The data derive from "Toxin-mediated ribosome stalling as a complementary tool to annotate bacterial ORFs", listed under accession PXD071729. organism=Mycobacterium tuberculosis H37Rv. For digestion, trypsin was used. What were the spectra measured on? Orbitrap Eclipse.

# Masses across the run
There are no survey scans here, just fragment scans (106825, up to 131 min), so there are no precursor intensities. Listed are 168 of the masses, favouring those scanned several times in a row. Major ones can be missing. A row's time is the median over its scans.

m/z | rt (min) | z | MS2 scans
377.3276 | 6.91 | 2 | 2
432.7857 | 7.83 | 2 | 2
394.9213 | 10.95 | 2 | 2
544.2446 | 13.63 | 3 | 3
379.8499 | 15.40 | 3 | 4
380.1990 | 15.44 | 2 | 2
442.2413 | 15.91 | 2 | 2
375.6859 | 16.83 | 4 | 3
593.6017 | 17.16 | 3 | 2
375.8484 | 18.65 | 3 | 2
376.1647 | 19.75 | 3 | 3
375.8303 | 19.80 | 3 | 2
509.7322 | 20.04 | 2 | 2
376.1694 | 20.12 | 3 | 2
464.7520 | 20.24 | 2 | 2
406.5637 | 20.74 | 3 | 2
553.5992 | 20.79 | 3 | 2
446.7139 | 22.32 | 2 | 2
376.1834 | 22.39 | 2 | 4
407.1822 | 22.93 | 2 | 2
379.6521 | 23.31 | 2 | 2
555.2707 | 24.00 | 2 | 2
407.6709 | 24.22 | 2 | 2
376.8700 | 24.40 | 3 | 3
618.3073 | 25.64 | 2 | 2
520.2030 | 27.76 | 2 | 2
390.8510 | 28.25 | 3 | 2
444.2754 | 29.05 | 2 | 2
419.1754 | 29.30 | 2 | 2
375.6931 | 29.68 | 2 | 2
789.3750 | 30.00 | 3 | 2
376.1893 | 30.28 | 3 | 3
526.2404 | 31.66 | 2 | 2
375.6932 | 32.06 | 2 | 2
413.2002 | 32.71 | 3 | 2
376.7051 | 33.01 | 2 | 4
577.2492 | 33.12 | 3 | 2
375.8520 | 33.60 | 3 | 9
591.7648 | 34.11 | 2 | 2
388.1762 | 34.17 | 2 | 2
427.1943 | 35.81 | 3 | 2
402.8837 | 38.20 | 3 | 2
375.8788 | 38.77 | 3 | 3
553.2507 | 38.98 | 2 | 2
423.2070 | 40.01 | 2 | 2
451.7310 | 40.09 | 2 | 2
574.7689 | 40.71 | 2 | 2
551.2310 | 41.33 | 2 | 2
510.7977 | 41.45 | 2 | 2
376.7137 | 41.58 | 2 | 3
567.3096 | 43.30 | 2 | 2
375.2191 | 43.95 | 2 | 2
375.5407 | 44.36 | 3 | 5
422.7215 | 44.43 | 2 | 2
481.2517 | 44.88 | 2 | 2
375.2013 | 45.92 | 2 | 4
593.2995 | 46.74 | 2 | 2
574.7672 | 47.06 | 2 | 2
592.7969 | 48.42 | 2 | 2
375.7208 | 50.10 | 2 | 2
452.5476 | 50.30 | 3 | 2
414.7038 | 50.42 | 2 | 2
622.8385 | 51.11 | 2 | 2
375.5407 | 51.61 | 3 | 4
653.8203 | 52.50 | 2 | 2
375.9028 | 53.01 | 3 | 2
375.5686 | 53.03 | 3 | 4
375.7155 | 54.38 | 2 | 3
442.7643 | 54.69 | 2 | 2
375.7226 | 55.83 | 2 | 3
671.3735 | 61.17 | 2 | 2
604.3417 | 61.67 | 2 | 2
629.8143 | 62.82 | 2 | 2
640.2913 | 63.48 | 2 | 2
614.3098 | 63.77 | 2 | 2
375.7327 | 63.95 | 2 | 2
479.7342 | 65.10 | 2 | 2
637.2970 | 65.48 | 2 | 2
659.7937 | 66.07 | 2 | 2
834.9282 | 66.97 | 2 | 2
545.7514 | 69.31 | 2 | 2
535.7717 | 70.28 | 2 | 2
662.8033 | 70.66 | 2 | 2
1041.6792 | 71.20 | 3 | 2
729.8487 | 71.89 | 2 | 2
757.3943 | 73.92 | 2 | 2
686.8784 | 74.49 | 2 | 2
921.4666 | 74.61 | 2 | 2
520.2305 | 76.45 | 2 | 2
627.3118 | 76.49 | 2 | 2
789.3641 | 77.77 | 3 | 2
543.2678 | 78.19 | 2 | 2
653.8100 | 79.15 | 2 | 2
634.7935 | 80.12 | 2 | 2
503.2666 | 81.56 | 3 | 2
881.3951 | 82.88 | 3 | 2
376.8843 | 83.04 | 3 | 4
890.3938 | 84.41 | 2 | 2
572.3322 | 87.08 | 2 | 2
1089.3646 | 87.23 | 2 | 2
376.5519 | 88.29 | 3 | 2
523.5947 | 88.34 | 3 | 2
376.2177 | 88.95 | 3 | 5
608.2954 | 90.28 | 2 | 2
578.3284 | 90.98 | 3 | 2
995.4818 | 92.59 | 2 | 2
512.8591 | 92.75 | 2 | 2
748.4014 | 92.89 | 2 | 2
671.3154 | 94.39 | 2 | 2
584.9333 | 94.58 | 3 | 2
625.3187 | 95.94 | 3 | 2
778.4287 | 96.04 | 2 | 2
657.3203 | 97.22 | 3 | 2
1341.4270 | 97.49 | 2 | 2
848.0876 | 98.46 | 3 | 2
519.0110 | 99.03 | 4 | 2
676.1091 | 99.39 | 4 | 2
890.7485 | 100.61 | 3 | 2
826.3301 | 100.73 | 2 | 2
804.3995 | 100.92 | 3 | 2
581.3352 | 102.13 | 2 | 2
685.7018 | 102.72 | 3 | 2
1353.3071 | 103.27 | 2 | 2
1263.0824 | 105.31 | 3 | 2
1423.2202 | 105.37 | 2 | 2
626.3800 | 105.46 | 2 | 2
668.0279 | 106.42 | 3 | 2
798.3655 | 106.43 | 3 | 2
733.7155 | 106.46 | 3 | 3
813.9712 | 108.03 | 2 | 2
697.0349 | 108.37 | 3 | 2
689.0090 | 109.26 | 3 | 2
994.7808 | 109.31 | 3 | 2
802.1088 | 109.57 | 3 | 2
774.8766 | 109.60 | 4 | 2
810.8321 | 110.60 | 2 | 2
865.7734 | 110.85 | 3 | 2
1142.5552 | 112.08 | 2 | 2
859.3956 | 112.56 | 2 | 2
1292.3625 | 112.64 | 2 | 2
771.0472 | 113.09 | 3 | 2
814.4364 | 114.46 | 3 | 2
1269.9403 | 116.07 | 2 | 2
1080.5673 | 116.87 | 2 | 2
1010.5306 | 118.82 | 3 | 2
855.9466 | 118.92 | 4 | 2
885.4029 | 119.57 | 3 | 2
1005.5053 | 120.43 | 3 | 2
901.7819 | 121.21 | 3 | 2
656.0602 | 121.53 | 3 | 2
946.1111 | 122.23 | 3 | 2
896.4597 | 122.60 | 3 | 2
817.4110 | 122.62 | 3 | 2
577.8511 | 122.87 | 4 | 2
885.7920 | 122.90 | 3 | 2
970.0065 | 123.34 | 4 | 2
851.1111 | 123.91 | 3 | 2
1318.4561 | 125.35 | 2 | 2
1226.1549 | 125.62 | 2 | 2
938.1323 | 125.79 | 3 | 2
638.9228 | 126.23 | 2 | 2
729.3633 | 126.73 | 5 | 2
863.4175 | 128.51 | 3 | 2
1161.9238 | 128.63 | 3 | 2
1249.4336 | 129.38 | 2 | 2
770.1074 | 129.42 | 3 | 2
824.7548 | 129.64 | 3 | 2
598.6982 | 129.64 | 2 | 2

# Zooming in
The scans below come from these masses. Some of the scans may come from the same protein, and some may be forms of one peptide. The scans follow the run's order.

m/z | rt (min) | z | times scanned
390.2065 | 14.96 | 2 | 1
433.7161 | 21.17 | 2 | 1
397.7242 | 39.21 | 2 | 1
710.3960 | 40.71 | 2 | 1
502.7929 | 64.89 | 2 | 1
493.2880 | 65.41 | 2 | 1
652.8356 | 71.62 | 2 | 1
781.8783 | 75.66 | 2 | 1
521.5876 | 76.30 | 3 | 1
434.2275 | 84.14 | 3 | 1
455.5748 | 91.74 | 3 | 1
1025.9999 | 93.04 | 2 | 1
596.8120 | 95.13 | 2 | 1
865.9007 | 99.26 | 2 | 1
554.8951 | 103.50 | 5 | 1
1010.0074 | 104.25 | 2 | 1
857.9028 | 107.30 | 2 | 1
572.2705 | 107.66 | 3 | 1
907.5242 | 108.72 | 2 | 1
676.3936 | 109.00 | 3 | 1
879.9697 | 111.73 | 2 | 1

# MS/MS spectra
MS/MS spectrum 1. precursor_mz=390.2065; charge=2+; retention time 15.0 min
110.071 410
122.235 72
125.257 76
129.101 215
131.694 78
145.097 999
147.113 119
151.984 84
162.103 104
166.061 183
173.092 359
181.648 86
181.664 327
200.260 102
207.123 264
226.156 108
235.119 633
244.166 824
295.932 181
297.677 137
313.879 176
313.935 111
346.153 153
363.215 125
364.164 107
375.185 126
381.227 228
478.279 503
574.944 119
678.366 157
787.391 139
Match: TAEPHPK [99%]
Assignments: 147.11 = y1, 244.17 = y2, 381.23 = y3, 478.28 = y4, 678.37 = y6, 173.09 = b2, 129.10 = y1-H2O, 226.16 = y2-H2O, 363.22 = y3-H2O, 145.10 = a2, 207.12 = internal PH-CO, 235.12 = internal PH, 346.15 = internal EPH-H2O, 364.16 = internal EPH, 110.07 = immonium H

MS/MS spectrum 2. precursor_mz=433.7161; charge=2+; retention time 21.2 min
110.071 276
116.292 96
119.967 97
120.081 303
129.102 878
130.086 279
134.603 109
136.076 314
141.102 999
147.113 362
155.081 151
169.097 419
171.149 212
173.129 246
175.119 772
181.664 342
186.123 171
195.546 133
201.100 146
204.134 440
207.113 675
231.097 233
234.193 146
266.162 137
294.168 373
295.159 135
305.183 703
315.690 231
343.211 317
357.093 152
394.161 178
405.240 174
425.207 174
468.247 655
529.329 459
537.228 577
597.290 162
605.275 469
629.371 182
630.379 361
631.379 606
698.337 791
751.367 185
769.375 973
Match: PATEYTGK [99%]
Assignments: 147.11 = y1, 204.13 = y2, 305.18 = y3, 468.25 = y4, 597.29 = y5, 698.34 = y6, 769.38 = y7, 169.10 = b2, 129.10 = y1-H2O, 130.09 = y1-NH3, 186.12 = y2-H2O, 751.37 = y7-H2O, 141.10 = a2, 425.21 = p-NH3++, 231.10 = internal TE, 394.16 = internal TEY, 136.08 = immonium Y

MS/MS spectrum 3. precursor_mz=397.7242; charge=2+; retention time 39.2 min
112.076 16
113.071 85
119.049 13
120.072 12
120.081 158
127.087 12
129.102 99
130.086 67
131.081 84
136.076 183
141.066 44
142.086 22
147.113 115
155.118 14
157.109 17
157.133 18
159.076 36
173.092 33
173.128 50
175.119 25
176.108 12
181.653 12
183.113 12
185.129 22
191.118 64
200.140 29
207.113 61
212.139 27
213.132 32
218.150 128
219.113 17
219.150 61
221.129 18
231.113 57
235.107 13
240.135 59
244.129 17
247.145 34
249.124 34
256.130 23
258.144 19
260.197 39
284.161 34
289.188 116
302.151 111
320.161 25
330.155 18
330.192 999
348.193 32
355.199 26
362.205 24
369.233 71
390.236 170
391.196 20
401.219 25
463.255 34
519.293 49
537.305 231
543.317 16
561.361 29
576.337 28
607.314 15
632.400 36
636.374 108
Match: GTVFTAAK [99%]
Assignments: 147.11 = y1, 218.15 = y2, 289.19 = y3, 390.24 = y4, 537.31 = y5, 636.37 = y6, 159.08 = b2, 258.14 = b3, 129.10 = y1-H2O, 130.09 = y1-NH3, 200.14 = y2-H2O, 519.29 = y5-H2O, 141.07 = b2-H2O, 240.14 = b3-H2O, 131.08 = a2, 244.13 = internal TAA, 302.15 = internal FTA-H2O, 320.16 = internal FTA, 348.19 = internal TVF, 391.20 = internal FTAA, 120.08 = immonium F

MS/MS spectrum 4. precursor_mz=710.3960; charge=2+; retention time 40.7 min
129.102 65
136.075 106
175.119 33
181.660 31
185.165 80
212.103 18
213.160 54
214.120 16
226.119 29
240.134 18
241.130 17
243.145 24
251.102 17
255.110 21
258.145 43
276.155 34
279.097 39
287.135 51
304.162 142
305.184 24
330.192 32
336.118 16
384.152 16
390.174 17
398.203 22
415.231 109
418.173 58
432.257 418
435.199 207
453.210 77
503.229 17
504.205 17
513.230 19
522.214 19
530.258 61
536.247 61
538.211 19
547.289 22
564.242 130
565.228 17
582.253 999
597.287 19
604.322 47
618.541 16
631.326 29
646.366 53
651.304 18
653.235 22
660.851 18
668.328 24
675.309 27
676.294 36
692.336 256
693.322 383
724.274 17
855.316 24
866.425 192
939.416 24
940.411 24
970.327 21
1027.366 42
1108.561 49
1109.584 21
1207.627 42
Match: VIVNKPATEYTGK [80%] / another sequence or form [20%]
Assignments: 305.18 = y3, 597.29 = y5, 866.43 = y8, 1108.56 = y10, 1207.63 = y11, 604.32 = y11++, 213.16 = b2, 129.10 = y1-H2O, 185.17 = a2, 136.08 = immonium Y

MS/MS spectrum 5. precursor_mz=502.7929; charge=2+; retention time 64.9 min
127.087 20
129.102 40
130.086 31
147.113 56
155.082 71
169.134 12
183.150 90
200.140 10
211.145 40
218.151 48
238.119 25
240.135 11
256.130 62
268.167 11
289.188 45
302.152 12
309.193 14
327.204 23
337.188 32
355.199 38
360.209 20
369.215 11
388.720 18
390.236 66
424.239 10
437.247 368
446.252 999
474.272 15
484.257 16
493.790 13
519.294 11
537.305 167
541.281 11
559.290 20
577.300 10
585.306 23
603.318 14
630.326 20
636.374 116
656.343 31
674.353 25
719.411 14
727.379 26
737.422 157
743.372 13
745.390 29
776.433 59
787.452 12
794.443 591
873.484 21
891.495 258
Compared with scan 3, this peptide measures about 210.14 Da heavier. Recurring here: that scan's y1, y2, y3, y4, y5 and y6. Shifted by that mass: that scan's b2 to 369.22 (b4 here).
Match: LPGTVFTAAK [99%]
Assignments: 147.11 = y1, 218.15 = y2, 289.19 = y3, 390.24 = y4, 537.31 = y5, 636.37 = y6, 737.42 = y7, 794.44 = y8, 891.50 = y9, 446.25 = y9++, 211.15 = b2, 268.17 = b3, 369.22 = b4, 129.10 = y1-H2O, 130.09 = y1-NH3, 200.14 = y2-H2O, 519.29 = y5-H2O, 719.41 = y7-H2O, 360.21 = y7-H2O++, 776.43 = y8-H2O, 388.72 = y8-H2O++, 873.48 = y9-H2O, 437.25 = y9-H2O++, 183.15 = a2, 493.79 = p-H2O++, 127.09 = internal PG-CO, 155.08 = internal PG, 238.12 = internal PGT-H2O, 256.13 = internal PGT, 355.20 = internal PGTV, 603.32 = internal PGTVFT

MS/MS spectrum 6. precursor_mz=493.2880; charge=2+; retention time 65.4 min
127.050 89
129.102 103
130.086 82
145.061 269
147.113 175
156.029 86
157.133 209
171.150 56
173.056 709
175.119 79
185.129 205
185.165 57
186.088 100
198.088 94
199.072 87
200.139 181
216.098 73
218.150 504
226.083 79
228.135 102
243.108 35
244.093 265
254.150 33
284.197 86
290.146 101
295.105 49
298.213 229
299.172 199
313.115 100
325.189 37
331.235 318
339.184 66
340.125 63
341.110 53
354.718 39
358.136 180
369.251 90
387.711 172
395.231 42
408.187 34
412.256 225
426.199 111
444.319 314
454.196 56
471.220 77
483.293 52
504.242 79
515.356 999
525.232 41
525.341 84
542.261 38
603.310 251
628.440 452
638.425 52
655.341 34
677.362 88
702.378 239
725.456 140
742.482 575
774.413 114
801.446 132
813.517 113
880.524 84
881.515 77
Match: DGANIALIAK [99%]
Assignments: 147.11 = y1, 218.15 = y2, 331.24 = y3, 444.32 = y4, 515.36 = y5, 628.44 = y6, 742.48 = y7, 813.52 = y8, 173.06 = b2, 244.09 = b3, 358.14 = b4, 471.22 = b5, 542.26 = b6, 655.34 = b7, 129.10 = y1-H2O, 130.09 = y1-NH3, 200.14 = y2-H2O, 725.46 = y7-NH3, 226.08 = b3-H2O, 340.13 = b4-H2O, 341.11 = b4-NH3, 454.20 = b5-NH3, 525.23 = b6-NH3, 145.06 = a2, 216.10 = a3, 157.13 = internal IA-CO, 185.13 = internal IA, 186.09 = internal AN, 228.14 = internal NI, 243.11 = internal GAN, 298.21 = internal IAL, 299.17 = internal ANI, 369.25 = internal ALIA, 412.26 = internal NIAL

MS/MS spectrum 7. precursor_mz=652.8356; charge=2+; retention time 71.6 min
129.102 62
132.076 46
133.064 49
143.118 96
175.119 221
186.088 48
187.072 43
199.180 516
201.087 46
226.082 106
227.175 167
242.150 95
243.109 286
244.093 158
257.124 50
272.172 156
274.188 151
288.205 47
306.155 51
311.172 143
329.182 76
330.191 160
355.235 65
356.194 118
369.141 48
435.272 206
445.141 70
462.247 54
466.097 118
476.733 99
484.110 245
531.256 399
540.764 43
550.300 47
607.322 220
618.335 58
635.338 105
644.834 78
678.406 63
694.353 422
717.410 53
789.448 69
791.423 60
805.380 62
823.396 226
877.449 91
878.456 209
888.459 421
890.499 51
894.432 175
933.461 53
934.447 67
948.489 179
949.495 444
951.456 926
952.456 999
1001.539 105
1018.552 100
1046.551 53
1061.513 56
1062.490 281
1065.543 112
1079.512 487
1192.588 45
Match: ADGIASNTLW[Trp->Kynurenin]PR [40%] / another sequence or form [60%]
Assignments: 175.12 = y1, 272.17 = y2, 462.25 = y3, 877.45 = y7, 948.49 = y8, 187.07 = b2, 244.09 = b3, 226.08 = b3-H2O

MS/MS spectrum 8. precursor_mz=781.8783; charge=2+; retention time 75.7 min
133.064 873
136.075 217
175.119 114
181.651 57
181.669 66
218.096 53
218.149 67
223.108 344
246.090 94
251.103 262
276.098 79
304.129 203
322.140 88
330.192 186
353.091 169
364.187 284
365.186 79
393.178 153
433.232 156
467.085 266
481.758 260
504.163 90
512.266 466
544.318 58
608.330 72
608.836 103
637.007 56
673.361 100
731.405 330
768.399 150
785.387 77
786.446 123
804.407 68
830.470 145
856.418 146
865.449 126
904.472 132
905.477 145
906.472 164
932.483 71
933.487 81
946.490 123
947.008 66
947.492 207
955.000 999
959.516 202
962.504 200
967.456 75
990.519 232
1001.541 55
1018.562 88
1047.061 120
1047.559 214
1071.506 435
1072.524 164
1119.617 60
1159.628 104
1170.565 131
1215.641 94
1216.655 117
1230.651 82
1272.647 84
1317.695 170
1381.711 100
Match: GTYAVSQAC[Carbamidomethyl]IPHMK [90%]
Assignments: 512.27 = y4, 785.39 = y6, 856.42 = y7, 1071.51 = y9, 322.14 = b3, 393.18 = b4, 967.46 = y8-NH3, 304.13 = b3-H2O, 136.08 = immonium Y
Probably mixed in: SYLAPPTRPAPTEPPPSPSPQR, 3+, precursor 781.74. Ions: 175.12 = y1, 251.10 = b2, 364.19 = b3, 768.40 = y7, 865.45 = y8, 962.50 = y9, 1381.71 = b13

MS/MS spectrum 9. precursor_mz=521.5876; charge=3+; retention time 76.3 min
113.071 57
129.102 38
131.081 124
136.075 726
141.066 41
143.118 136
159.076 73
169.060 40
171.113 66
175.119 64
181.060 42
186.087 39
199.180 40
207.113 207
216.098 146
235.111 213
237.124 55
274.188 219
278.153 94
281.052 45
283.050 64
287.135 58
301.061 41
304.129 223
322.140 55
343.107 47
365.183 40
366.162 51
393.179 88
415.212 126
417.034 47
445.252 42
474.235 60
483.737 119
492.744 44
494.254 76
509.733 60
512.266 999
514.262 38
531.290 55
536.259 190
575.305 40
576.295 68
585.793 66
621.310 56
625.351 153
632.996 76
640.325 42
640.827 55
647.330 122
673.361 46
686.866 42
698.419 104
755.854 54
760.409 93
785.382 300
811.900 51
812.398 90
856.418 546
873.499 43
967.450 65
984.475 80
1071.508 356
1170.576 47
The same neutral mass as scan 8, at another charge. The peaks in common include scan 8's b3, b4, y4, y6, y7 and y9.
Match: GTYAVSQAC[Carbamidomethyl]IPHMK [99%]
Assignments: 278.15 = y2, 415.21 = y3, 512.27 = y4, 625.35 = y5, 785.38 = y6, 856.42 = y7, 984.48 = y8, 492.74 = y8++, 1071.51 = y9, 536.26 = y9++, 1170.58 = y10, 585.79 = y10++, 621.31 = y11++, 159.08 = b2, 322.14 = b3, 393.18 = b4, 129.10 = y1-H2O, 494.25 = y4-H2O, 967.45 = y8-NH3, 141.07 = b2-H2O, 304.13 = b3-H2O, 474.24 = b5-H2O, 131.08 = a2, 365.18 = a4, 216.10 = internal SQ, 287.14 = internal SQA, 366.16 = internal PHM, 136.08 = immonium Y
Probably mixed in: AVILAMGAAAR, 2+, precursor 522.31. Ions: 171.11 = b2, 175.12 = y1, 445.25 = y5, 576.30 = y6, 647.33 = y7, 760.41 = y8, 873.50 = y9

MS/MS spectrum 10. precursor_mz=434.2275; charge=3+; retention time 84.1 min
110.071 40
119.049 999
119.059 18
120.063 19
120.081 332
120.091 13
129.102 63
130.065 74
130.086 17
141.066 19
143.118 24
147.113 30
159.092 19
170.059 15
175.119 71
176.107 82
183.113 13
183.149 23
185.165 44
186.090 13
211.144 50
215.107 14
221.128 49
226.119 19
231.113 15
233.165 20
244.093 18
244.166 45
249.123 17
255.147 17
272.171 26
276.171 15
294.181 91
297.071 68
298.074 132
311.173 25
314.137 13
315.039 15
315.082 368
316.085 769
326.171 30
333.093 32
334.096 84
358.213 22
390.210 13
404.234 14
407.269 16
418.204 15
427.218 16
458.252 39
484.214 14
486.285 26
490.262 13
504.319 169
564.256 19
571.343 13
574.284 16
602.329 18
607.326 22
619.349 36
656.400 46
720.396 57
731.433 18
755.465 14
Match: ADGIASNTLWPR [90%]
Assignments: 175.12 = y1, 272.17 = y2, 458.25 = y3, 571.34 = y4, 244.09 = b3, 255.15 = y2-NH3, 159.09 = immonium W

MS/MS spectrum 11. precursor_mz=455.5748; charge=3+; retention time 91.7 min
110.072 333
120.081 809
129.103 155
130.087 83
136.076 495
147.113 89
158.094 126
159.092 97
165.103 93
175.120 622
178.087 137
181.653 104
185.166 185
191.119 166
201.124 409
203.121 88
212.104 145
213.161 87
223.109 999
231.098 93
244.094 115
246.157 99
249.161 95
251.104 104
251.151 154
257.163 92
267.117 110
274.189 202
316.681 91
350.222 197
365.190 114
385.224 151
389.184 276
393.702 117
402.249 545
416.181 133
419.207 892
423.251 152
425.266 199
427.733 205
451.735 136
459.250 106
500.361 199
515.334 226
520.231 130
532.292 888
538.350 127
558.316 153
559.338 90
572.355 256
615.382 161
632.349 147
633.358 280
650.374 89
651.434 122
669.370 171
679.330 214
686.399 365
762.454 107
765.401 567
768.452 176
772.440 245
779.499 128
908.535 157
Match: RFDLM[Oxidation]NGIQVR [99%]
Assignments: 175.12 = y1, 274.19 = y2, 402.25 = y3, 515.33 = y4, 572.36 = y5, 686.40 = y6, 419.21 = b3, 532.29 = b4, 679.33 = b5, 158.09 = y1-NH3, 257.16 = y2-NH3, 385.22 = y3-NH3, 669.37 = y6-NH3, 120.08 = immonium F

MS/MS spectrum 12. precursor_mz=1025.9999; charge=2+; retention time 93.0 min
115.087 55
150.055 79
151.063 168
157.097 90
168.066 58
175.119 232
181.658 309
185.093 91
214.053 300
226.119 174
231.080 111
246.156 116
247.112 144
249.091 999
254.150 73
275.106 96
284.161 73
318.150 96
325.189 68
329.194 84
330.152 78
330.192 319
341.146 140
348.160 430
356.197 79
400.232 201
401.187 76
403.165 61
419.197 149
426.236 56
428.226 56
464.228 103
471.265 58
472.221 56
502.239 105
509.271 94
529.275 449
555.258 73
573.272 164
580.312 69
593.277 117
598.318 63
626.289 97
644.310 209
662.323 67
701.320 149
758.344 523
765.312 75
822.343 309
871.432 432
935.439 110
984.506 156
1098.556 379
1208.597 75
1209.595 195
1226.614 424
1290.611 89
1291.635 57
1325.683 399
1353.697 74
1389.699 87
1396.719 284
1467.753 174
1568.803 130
Match: TM[Oxidation]VATAAVQNLLGGDEAM[Oxidation]AR [98%]
Assignments: 175.12 = y1, 246.16 = y2, 464.23 = y4, 593.28 = y5, 765.31 = y7, 822.34 = y8, 935.44 = y9, 1290.61 = y12, 1389.70 = y13, 249.09 = b2, 348.16 = b3, 419.20 = b4, 662.32 = b7, 329.19 = y3-CH4SO, 400.23 = y4-CH4SO, 529.28 = y5-CH4SO, 701.32 = y7-CH4SO, 758.34 = y8-CH4SO, 984.51 = y10-CH4SO, 1226.61 = y12-CH4SO, 1396.72 = y14-CH4SO, 1467.75 = y15-CH4SO, 1568.80 = y16-CH4SO, 185.09 = b2-CH4SO, 231.08 = b2-H2O, 284.16 = b3-CH4SO, 330.15 = b3-H2O, 401.19 = b4-H2O, 502.24 = b5-H2O, 573.27 = b6-H2O, 598.32 = b7-CH4SO, 644.31 = b7-H2O, 871.43 = b9-H2O, 1098.56 = b11-H2O, 1325.68 = b14-H2O, 247.11 = internal M[Oxidation]V, 318.15 = internal M[Oxidation]VA

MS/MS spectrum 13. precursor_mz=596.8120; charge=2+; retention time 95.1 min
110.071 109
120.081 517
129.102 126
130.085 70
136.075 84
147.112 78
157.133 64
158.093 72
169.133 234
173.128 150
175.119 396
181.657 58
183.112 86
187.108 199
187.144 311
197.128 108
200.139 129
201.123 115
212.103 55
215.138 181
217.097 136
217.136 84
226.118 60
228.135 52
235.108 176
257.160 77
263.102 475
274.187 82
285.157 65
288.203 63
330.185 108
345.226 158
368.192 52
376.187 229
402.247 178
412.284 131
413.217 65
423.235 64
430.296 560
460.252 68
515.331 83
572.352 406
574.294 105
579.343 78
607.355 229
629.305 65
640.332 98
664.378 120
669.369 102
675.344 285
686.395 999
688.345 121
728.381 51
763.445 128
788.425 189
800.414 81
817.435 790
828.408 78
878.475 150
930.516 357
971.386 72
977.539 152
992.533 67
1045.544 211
Relative to scan 11, the neutral mass is about 172.09 Da lighter. The peaks in common include that scan's y1, y2, y3, y4, y5 and y6.
Match: FDLMNGIQVR [99%]
Assignments: 175.12 = y1, 274.19 = y2, 402.25 = y3, 515.33 = y4, 572.35 = y5, 686.40 = y6, 817.44 = y7, 930.52 = y8, 1045.54 = y9, 263.10 = b2, 376.19 = b3, 158.09 = y1-NH3, 257.16 = y2-NH3, 669.37 = y6-NH3, 800.41 = y7-NH3, 235.11 = a2, 200.14 = internal QV-CO, 228.14 = internal QV, 285.16 = internal NGI, 413.22 = internal NGIQ, 120.08 = immonium F
Probably mixed in: GPGAAQFVNSALTNDLGR, 3+, precursor 596.64. Ions: 212.10 = b3, 345.23 = y3, 460.25 = y4, 574.29 = y5, 629.31 = b7, 675.34 = y6, 788.43 = y7

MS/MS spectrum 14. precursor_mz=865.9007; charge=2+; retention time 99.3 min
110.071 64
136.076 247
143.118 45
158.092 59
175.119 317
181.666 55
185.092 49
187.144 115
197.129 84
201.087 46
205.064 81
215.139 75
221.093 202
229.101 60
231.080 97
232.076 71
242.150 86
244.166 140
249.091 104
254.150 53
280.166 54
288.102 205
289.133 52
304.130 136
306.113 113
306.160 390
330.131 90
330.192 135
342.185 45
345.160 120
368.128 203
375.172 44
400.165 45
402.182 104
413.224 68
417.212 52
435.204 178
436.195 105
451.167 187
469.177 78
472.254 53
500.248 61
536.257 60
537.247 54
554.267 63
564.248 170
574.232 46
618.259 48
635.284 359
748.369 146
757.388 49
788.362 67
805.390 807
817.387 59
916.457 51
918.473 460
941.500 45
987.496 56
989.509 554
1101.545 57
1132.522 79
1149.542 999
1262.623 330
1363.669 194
Match: YGM[Oxidation]TLC[Carbamidomethyl]ALGIAEEMR [99%]
Assignments: 175.12 = y1, 306.16 = y2, 435.20 = y3, 564.25 = y4, 635.28 = y5, 748.37 = y6, 805.39 = y7, 918.47 = y8, 989.51 = y9, 1149.54 = y10, 1262.62 = y11, 1363.67 = y12, 221.09 = b2, 368.13 = b3, 469.18 = b4, 158.09 = y1-NH3, 289.13 = y2-NH3, 618.26 = y5-NH3, 788.36 = y7-NH3, 1132.52 = y10-NH3, 304.13 = b3-CH4SO, 451.17 = b4-H2O, 187.14 = internal TL-CO, 197.13 = internal TL-H2O, 201.09 = internal AE, 205.06 = internal GM[Oxidation], 215.14 = internal TL, 231.08 = internal M[Oxidation]T-H2O, 232.08 = internal C[Carbamidomethyl]A, 242.15 = internal ALG, 249.09 = internal M[Oxidation]T, 288.10 = internal GM[Oxidation]T-H2O, 306.11 = internal GM[Oxidation]T, 330.13 = internal AEE, 345.16 = internal LC[Carbamidomethyl]A, 375.17 = internal TLC[Carbamidomethyl], 402.18 = internal C[Carbamidomethyl]ALG, 136.08 = immonium Y

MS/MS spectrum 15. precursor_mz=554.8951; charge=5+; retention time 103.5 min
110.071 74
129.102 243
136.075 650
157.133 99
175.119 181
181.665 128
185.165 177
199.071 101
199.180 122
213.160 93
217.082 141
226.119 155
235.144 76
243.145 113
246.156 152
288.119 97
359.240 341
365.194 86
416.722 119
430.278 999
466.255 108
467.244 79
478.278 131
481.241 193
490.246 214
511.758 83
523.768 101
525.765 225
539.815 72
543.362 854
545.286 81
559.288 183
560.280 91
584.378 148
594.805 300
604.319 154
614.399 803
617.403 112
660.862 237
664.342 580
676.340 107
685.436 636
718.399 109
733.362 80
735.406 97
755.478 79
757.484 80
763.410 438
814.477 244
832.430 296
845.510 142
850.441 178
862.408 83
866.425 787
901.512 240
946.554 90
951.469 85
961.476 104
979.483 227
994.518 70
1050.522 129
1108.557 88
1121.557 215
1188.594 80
Match: SRKPEVYADAAYVIVNKPATEYTGK [90%]
Assignments: 866.43 = y8, 994.52 = y9, 1108.56 = y10, 604.32 = y11++, 660.86 = y12++, 235.14 = b4++, 466.26 = b8++, 523.77 = b9++, 559.29 = b10++, 1188.59 = b11, 594.81 = b11++, 676.34 = b12++, 129.10 = y1-H2O, 136.08 = immonium Y
Probably mixed in: VAHGIGEVSEAALALAR, 3+, precursor 555.31. Ions: 175.12 = y1, 246.16 = y2, 359.24 = y3, 365.19 = b4, 430.28 = y4, 478.28 = b5, 543.36 = y5, 614.40 = y6, 664.34 = b7, 685.44 = y7, 763.41 = b8, 814.48 = y8, 850.44 = b9, 901.51 = y9, 979.48 = b10, 1050.52 = b11, 1121.56 = b12

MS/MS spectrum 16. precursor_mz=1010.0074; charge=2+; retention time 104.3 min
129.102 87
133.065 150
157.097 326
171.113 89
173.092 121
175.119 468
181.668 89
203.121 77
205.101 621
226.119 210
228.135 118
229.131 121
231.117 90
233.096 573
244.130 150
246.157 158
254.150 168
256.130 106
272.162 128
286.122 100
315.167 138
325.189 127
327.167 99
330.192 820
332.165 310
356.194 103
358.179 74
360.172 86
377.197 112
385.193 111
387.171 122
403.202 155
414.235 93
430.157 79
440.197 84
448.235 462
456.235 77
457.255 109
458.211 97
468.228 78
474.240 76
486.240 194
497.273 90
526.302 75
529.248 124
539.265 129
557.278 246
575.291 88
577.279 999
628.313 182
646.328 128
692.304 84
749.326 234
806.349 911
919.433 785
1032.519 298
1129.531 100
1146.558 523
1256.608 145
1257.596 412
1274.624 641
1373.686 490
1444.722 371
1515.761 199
Match: TMVATAAVQNLLGGDEAMAR [99%]
Assignments: 175.12 = y1, 246.16 = y2, 377.20 = y3, 448.24 = y4, 577.28 = y5, 692.30 = y6, 749.33 = y7, 806.35 = y8, 919.43 = y9, 1032.52 = y10, 1146.56 = y11, 1274.62 = y12, 1373.69 = y13, 1444.72 = y14, 1515.76 = y15, 233.10 = b2, 332.17 = b3, 403.20 = b4, 575.29 = b6, 646.33 = b7, 229.13 = y2-NH3, 360.17 = y3-NH3, 1129.53 = y11-NH3, 1256.61 = y12-H2O, 1257.60 = y12-NH3, 385.19 = b4-H2O, 486.24 = b5-H2O, 557.28 = b6-H2O, 628.31 = b7-H2O, 205.10 = a2, 171.11 = internal VA, 173.09 = internal AT, 203.12 = internal MV-CO, 226.12 = internal ATA-H2O, 228.14 = internal VQ, 231.12 = internal MV, 244.13 = internal ATA, 254.15 = internal VAT-H2O, 272.16 = internal VAT, 315.17 = internal ATAA, 356.19 = internal QNL

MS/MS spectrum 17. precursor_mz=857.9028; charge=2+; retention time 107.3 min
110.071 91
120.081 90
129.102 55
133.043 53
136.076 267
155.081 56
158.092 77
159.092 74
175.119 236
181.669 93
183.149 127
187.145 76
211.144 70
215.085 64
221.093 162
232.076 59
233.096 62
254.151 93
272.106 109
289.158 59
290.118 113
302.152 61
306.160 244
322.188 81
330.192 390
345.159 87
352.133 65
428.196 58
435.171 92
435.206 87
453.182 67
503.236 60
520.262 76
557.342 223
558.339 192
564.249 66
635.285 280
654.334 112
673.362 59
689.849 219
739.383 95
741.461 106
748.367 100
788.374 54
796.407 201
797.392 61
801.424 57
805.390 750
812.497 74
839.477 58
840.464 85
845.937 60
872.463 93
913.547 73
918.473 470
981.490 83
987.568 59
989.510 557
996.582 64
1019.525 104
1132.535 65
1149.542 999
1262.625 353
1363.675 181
Relative to scan 14, the neutral mass is about 16.00 Da lighter. Shared peaks include scan 14's y5, y6, y7, y8, y9, y10, y11 and y12. Shifted by that mass: that scan's b3 to 352.13, b4 to 453.18.
Match: YGMTLC[Carbamidomethyl]ALGIAEEMR [99%]
Assignments: 175.12 = y1, 306.16 = y2, 435.21 = y3, 564.25 = y4, 635.29 = y5, 748.37 = y6, 805.39 = y7, 918.47 = y8, 989.51 = y9, 1149.54 = y10, 1262.63 = y11, 1363.68 = y12, 221.09 = b2, 352.13 = b3, 453.18 = b4, 158.09 = y1-NH3, 435.17 = b4-H2O, 215.09 = internal MT-H2O, 232.08 = internal C[Carbamidomethyl]A, 233.10 = internal MT, 272.11 = internal GMT-H2O, 290.12 = internal GMT, 345.16 = internal LC[Carbamidomethyl]A, 133.04 = immonium C(cam), 136.08 = immonium Y

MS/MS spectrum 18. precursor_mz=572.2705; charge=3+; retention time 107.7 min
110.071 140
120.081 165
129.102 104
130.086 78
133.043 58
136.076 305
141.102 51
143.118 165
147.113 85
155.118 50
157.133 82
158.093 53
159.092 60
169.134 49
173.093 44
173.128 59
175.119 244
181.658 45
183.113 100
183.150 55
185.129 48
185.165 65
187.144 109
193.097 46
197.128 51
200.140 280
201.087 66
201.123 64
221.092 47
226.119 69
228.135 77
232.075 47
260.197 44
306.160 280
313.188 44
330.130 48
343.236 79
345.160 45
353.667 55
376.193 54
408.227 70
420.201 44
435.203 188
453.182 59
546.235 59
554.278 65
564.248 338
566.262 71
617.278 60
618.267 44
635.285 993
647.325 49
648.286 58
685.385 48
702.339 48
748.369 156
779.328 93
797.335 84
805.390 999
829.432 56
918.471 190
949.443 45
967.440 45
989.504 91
Same neutral mass as scan 17, at another charge and at about the same time. Shared peaks include scan 17's y2, y3, y4, y5, y6, y7, y8 and y9.
Match: YGMTLC[Carbamidomethyl]ALGIAEEMR [99%]
Assignments: 175.12 = y1, 306.16 = y2, 435.20 = y3, 564.25 = y4, 635.29 = y5, 748.37 = y6, 805.39 = y7, 918.47 = y8, 989.50 = y9, 221.09 = b2, 453.18 = b4, 566.26 = b5, 797.34 = b7, 967.44 = b9, 158.09 = y1-NH3, 546.24 = y4-H2O, 617.28 = y5-H2O, 779.33 = b7-H2O, 193.10 = a2, 157.13 = internal AL-CO, 173.09 = internal AE-CO, 185.13 = internal AL, 201.09 = internal AE, 232.08 = internal C[Carbamidomethyl]A, 330.13 = internal AEE, 345.16 = internal LC[Carbamidomethyl]A, 133.04 = immonium C(cam), 136.08 = immonium Y

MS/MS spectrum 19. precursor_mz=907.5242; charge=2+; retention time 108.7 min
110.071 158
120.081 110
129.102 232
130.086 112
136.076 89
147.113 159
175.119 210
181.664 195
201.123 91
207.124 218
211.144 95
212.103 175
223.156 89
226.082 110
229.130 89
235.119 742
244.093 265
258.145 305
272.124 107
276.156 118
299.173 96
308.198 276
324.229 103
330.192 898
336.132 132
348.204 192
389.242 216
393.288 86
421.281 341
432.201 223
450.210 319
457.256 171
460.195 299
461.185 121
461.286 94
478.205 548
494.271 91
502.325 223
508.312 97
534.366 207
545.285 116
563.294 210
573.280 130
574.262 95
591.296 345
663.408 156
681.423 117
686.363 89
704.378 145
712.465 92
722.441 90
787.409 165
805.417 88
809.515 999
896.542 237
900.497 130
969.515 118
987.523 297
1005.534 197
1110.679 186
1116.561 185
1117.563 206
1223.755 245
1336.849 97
Match: ENPHILTLSPPILLEK [99%]
Assignments: 147.11 = y1, 276.16 = y2, 389.24 = y3, 502.33 = y4, 712.47 = y6, 809.52 = y7, 896.54 = y8, 1110.68 = y10, 1223.76 = y11, 1336.85 = y12, 244.09 = b2, 478.21 = b4, 591.30 = b5, 704.38 = b6, 805.42 = b7, 1005.53 = b9, 129.10 = y1-H2O, 130.09 = y1-NH3, 258.15 = y2-H2O, 226.08 = b2-H2O, 460.20 = b4-H2O, 461.19 = b4-NH3, 573.28 = b5-H2O, 574.26 = b5-NH3, 686.36 = b6-H2O, 787.41 = b7-H2O, 900.50 = b8-H2O, 987.52 = b9-H2O, 494.27 = b9-H2O++, 450.21 = a4, 563.29 = a5, 201.12 = internal LS, 207.12 = internal PH-CO, 211.14 = internal PI, 212.10 = internal NP, 235.12 = internal PH, 308.20 = internal PPI, 324.23 = internal PIL, 348.20 = internal PHI, 421.28 = internal PPIL, 461.29 = internal PHIL, 534.37 = internal PPILL, 663.41 = internal PPILLE, 110.07 = immonium H

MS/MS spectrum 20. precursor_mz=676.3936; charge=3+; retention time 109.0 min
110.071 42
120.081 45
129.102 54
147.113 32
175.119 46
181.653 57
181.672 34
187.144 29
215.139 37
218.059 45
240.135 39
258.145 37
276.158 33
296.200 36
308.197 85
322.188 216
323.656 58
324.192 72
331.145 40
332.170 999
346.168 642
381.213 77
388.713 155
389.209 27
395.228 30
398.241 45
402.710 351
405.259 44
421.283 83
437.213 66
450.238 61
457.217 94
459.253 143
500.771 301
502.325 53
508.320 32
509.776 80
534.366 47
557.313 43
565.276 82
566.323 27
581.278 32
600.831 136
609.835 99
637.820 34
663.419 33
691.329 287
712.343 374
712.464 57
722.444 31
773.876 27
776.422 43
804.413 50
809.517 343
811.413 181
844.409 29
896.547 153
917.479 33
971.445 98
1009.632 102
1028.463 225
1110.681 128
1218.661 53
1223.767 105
Relative to scan 19, the neutral mass is about 213.13 Da heavier. Shared peaks include scan 19's y1, y2, y4, y6, y7, y8, y10 and y11. Moved by the same mass: that scan's b2 to 457.22 (b4 here), b4 to 691.33 (b6 here), b5 to 804.41 (b7 here), b9 to 1218.66 (b11 here).
Match: GRENPHILTLSPPILLEK [99%]
Assignments: 147.11 = y1, 276.16 = y2, 502.33 = y4, 712.46 = y6, 809.52 = y7, 405.26 = y7++, 896.55 = y8, 1009.63 = y9, 1110.68 = y10, 1223.77 = y11, 457.22 = b4, 691.33 = b6, 346.17 = b6++, 804.41 = b7, 402.71 = b7++, 459.25 = b8++, 509.78 = b9++, 566.32 = b10++, 1218.66 = b11, 609.84 = b11++, 129.10 = y1-H2O, 258.15 = y2-H2O, 500.77 = b9-H2O++, 557.31 = b10-H2O++, 600.83 = b11-H2O++, 776.42 = a7, 187.14 = internal LT-CO, 215.14 = internal LT, 308.20 = internal PPI, 395.23 = internal LSPP, 421.28 = internal PPIL, 534.37 = internal PPILL, 110.07 = immonium H

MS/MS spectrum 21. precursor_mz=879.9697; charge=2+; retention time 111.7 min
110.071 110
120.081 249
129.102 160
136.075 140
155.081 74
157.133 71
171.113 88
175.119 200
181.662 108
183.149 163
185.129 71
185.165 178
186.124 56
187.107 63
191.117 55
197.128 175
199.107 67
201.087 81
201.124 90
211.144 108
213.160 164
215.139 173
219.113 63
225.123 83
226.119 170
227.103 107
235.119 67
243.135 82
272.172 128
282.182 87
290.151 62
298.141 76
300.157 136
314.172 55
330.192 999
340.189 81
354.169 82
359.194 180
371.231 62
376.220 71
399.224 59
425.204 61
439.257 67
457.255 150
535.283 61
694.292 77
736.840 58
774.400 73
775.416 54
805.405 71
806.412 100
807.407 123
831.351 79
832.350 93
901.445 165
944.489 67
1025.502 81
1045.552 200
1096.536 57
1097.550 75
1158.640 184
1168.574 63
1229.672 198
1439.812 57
Match: MSTPLALTEEELVGLR [90%]
Assignments: 175.12 = y1, 1045.55 = y9, 1158.64 = y10, 1229.67 = y11, 1439.81 = y13

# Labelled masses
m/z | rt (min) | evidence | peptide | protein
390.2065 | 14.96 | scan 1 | TAEPHPK | Possible iron-regulated short-chain dehydrogenase/reductase (O05842)
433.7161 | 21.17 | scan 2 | PATEYTGK | Possible iron-regulated short-chain dehydrogenase/reductase (O05842)
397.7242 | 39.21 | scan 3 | GTVFTAAK | Possible iron-regulated short-chain dehydrogenase/reductase (O05842)
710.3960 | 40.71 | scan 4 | VIVNKPATEYTGK (uncertain) | Possible iron-regulated short-chain dehydrogenase/reductase (O05842), if the peptide is right
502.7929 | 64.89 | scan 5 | LPGTVFTAAK | Possible iron-regulated short-chain dehydrogenase/reductase (O05842)
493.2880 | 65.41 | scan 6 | DGANIALIAK | Possible iron-regulated short-chain dehydrogenase/reductase (O05842)
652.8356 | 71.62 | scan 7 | ADGIASNTLW[Trp->Kynurenin]PR (only a guess) | Possible iron-regulated short-chain dehydrogenase/reductase (O05842), if the peptide is right
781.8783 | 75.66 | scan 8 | GTYAVSQAC[Carbamidomethyl]IPHMK | Possible iron-regulated short-chain dehydrogenase/reductase (O05842)
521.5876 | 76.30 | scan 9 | GTYAVSQAC[Carbamidomethyl]IPHMK | Possible iron-regulated short-chain dehydrogenase/reductase (O05842)
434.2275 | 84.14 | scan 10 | ADGIASNTLWPR | Possible iron-regulated short-chain dehydrogenase/reductase (O05842)
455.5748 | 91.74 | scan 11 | RFDLM[Oxidation]NGIQVR | Possible iron-regulated short-chain dehydrogenase/reductase (O05842)
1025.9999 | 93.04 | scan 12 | TM[Oxidation]VATAAVQNLLGGDEAM[Oxidation]AR | Possible iron-regulated short-chain dehydrogenase/reductase (O05842)
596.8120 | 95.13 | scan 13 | FDLMNGIQVR | Possible iron-regulated short-chain dehydrogenase/reductase (O05842)
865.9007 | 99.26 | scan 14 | YGM[Oxidation]TLC[Carbamidomethyl]ALGIAEEMR | Possible iron-regulated short-chain dehydrogenase/reductase (O05842)
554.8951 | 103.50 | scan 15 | SRKPEVYADAAYVIVNKPATEYTGK | Possible iron-regulated short-chain dehydrogenase/reductase (O05842)
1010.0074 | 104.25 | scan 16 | TMVATAAVQNLLGGDEAMAR | Possible iron-regulated short-chain dehydrogenase/reductase (O05842)
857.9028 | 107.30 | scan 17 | YGMTLC[Carbamidomethyl]ALGIAEEMR | Possible iron-regulated short-chain dehydrogenase/reductase (O05842)
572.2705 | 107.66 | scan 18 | YGMTLC[Carbamidomethyl]ALGIAEEMR | Possible iron-regulated short-chain dehydrogenase/reductase (O05842)
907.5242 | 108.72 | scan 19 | ENPHILTLSPPILLEK | Possible iron-regulated short-chain dehydrogenase/reductase (O05842)
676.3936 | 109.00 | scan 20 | GRENPHILTLSPPILLEK | Possible iron-regulated short-chain dehydrogenase/reductase (O05842)
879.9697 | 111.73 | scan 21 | MSTPLALTEEELVGLR | coaA

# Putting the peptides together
- Scans 1, 2, 3, 5, 6, 8, 9, 10, 11, 12, 13, 14, 15, 16, 17, 18, 19 and 20: 14 peptides of Possible iron-regulated short-chain dehydrogenase/reductase (Rv3224, O05842). These scans cover residues 28-54, 112-154 and 167-238 of its 282 residues. Scans 4 and 7 may belong here too.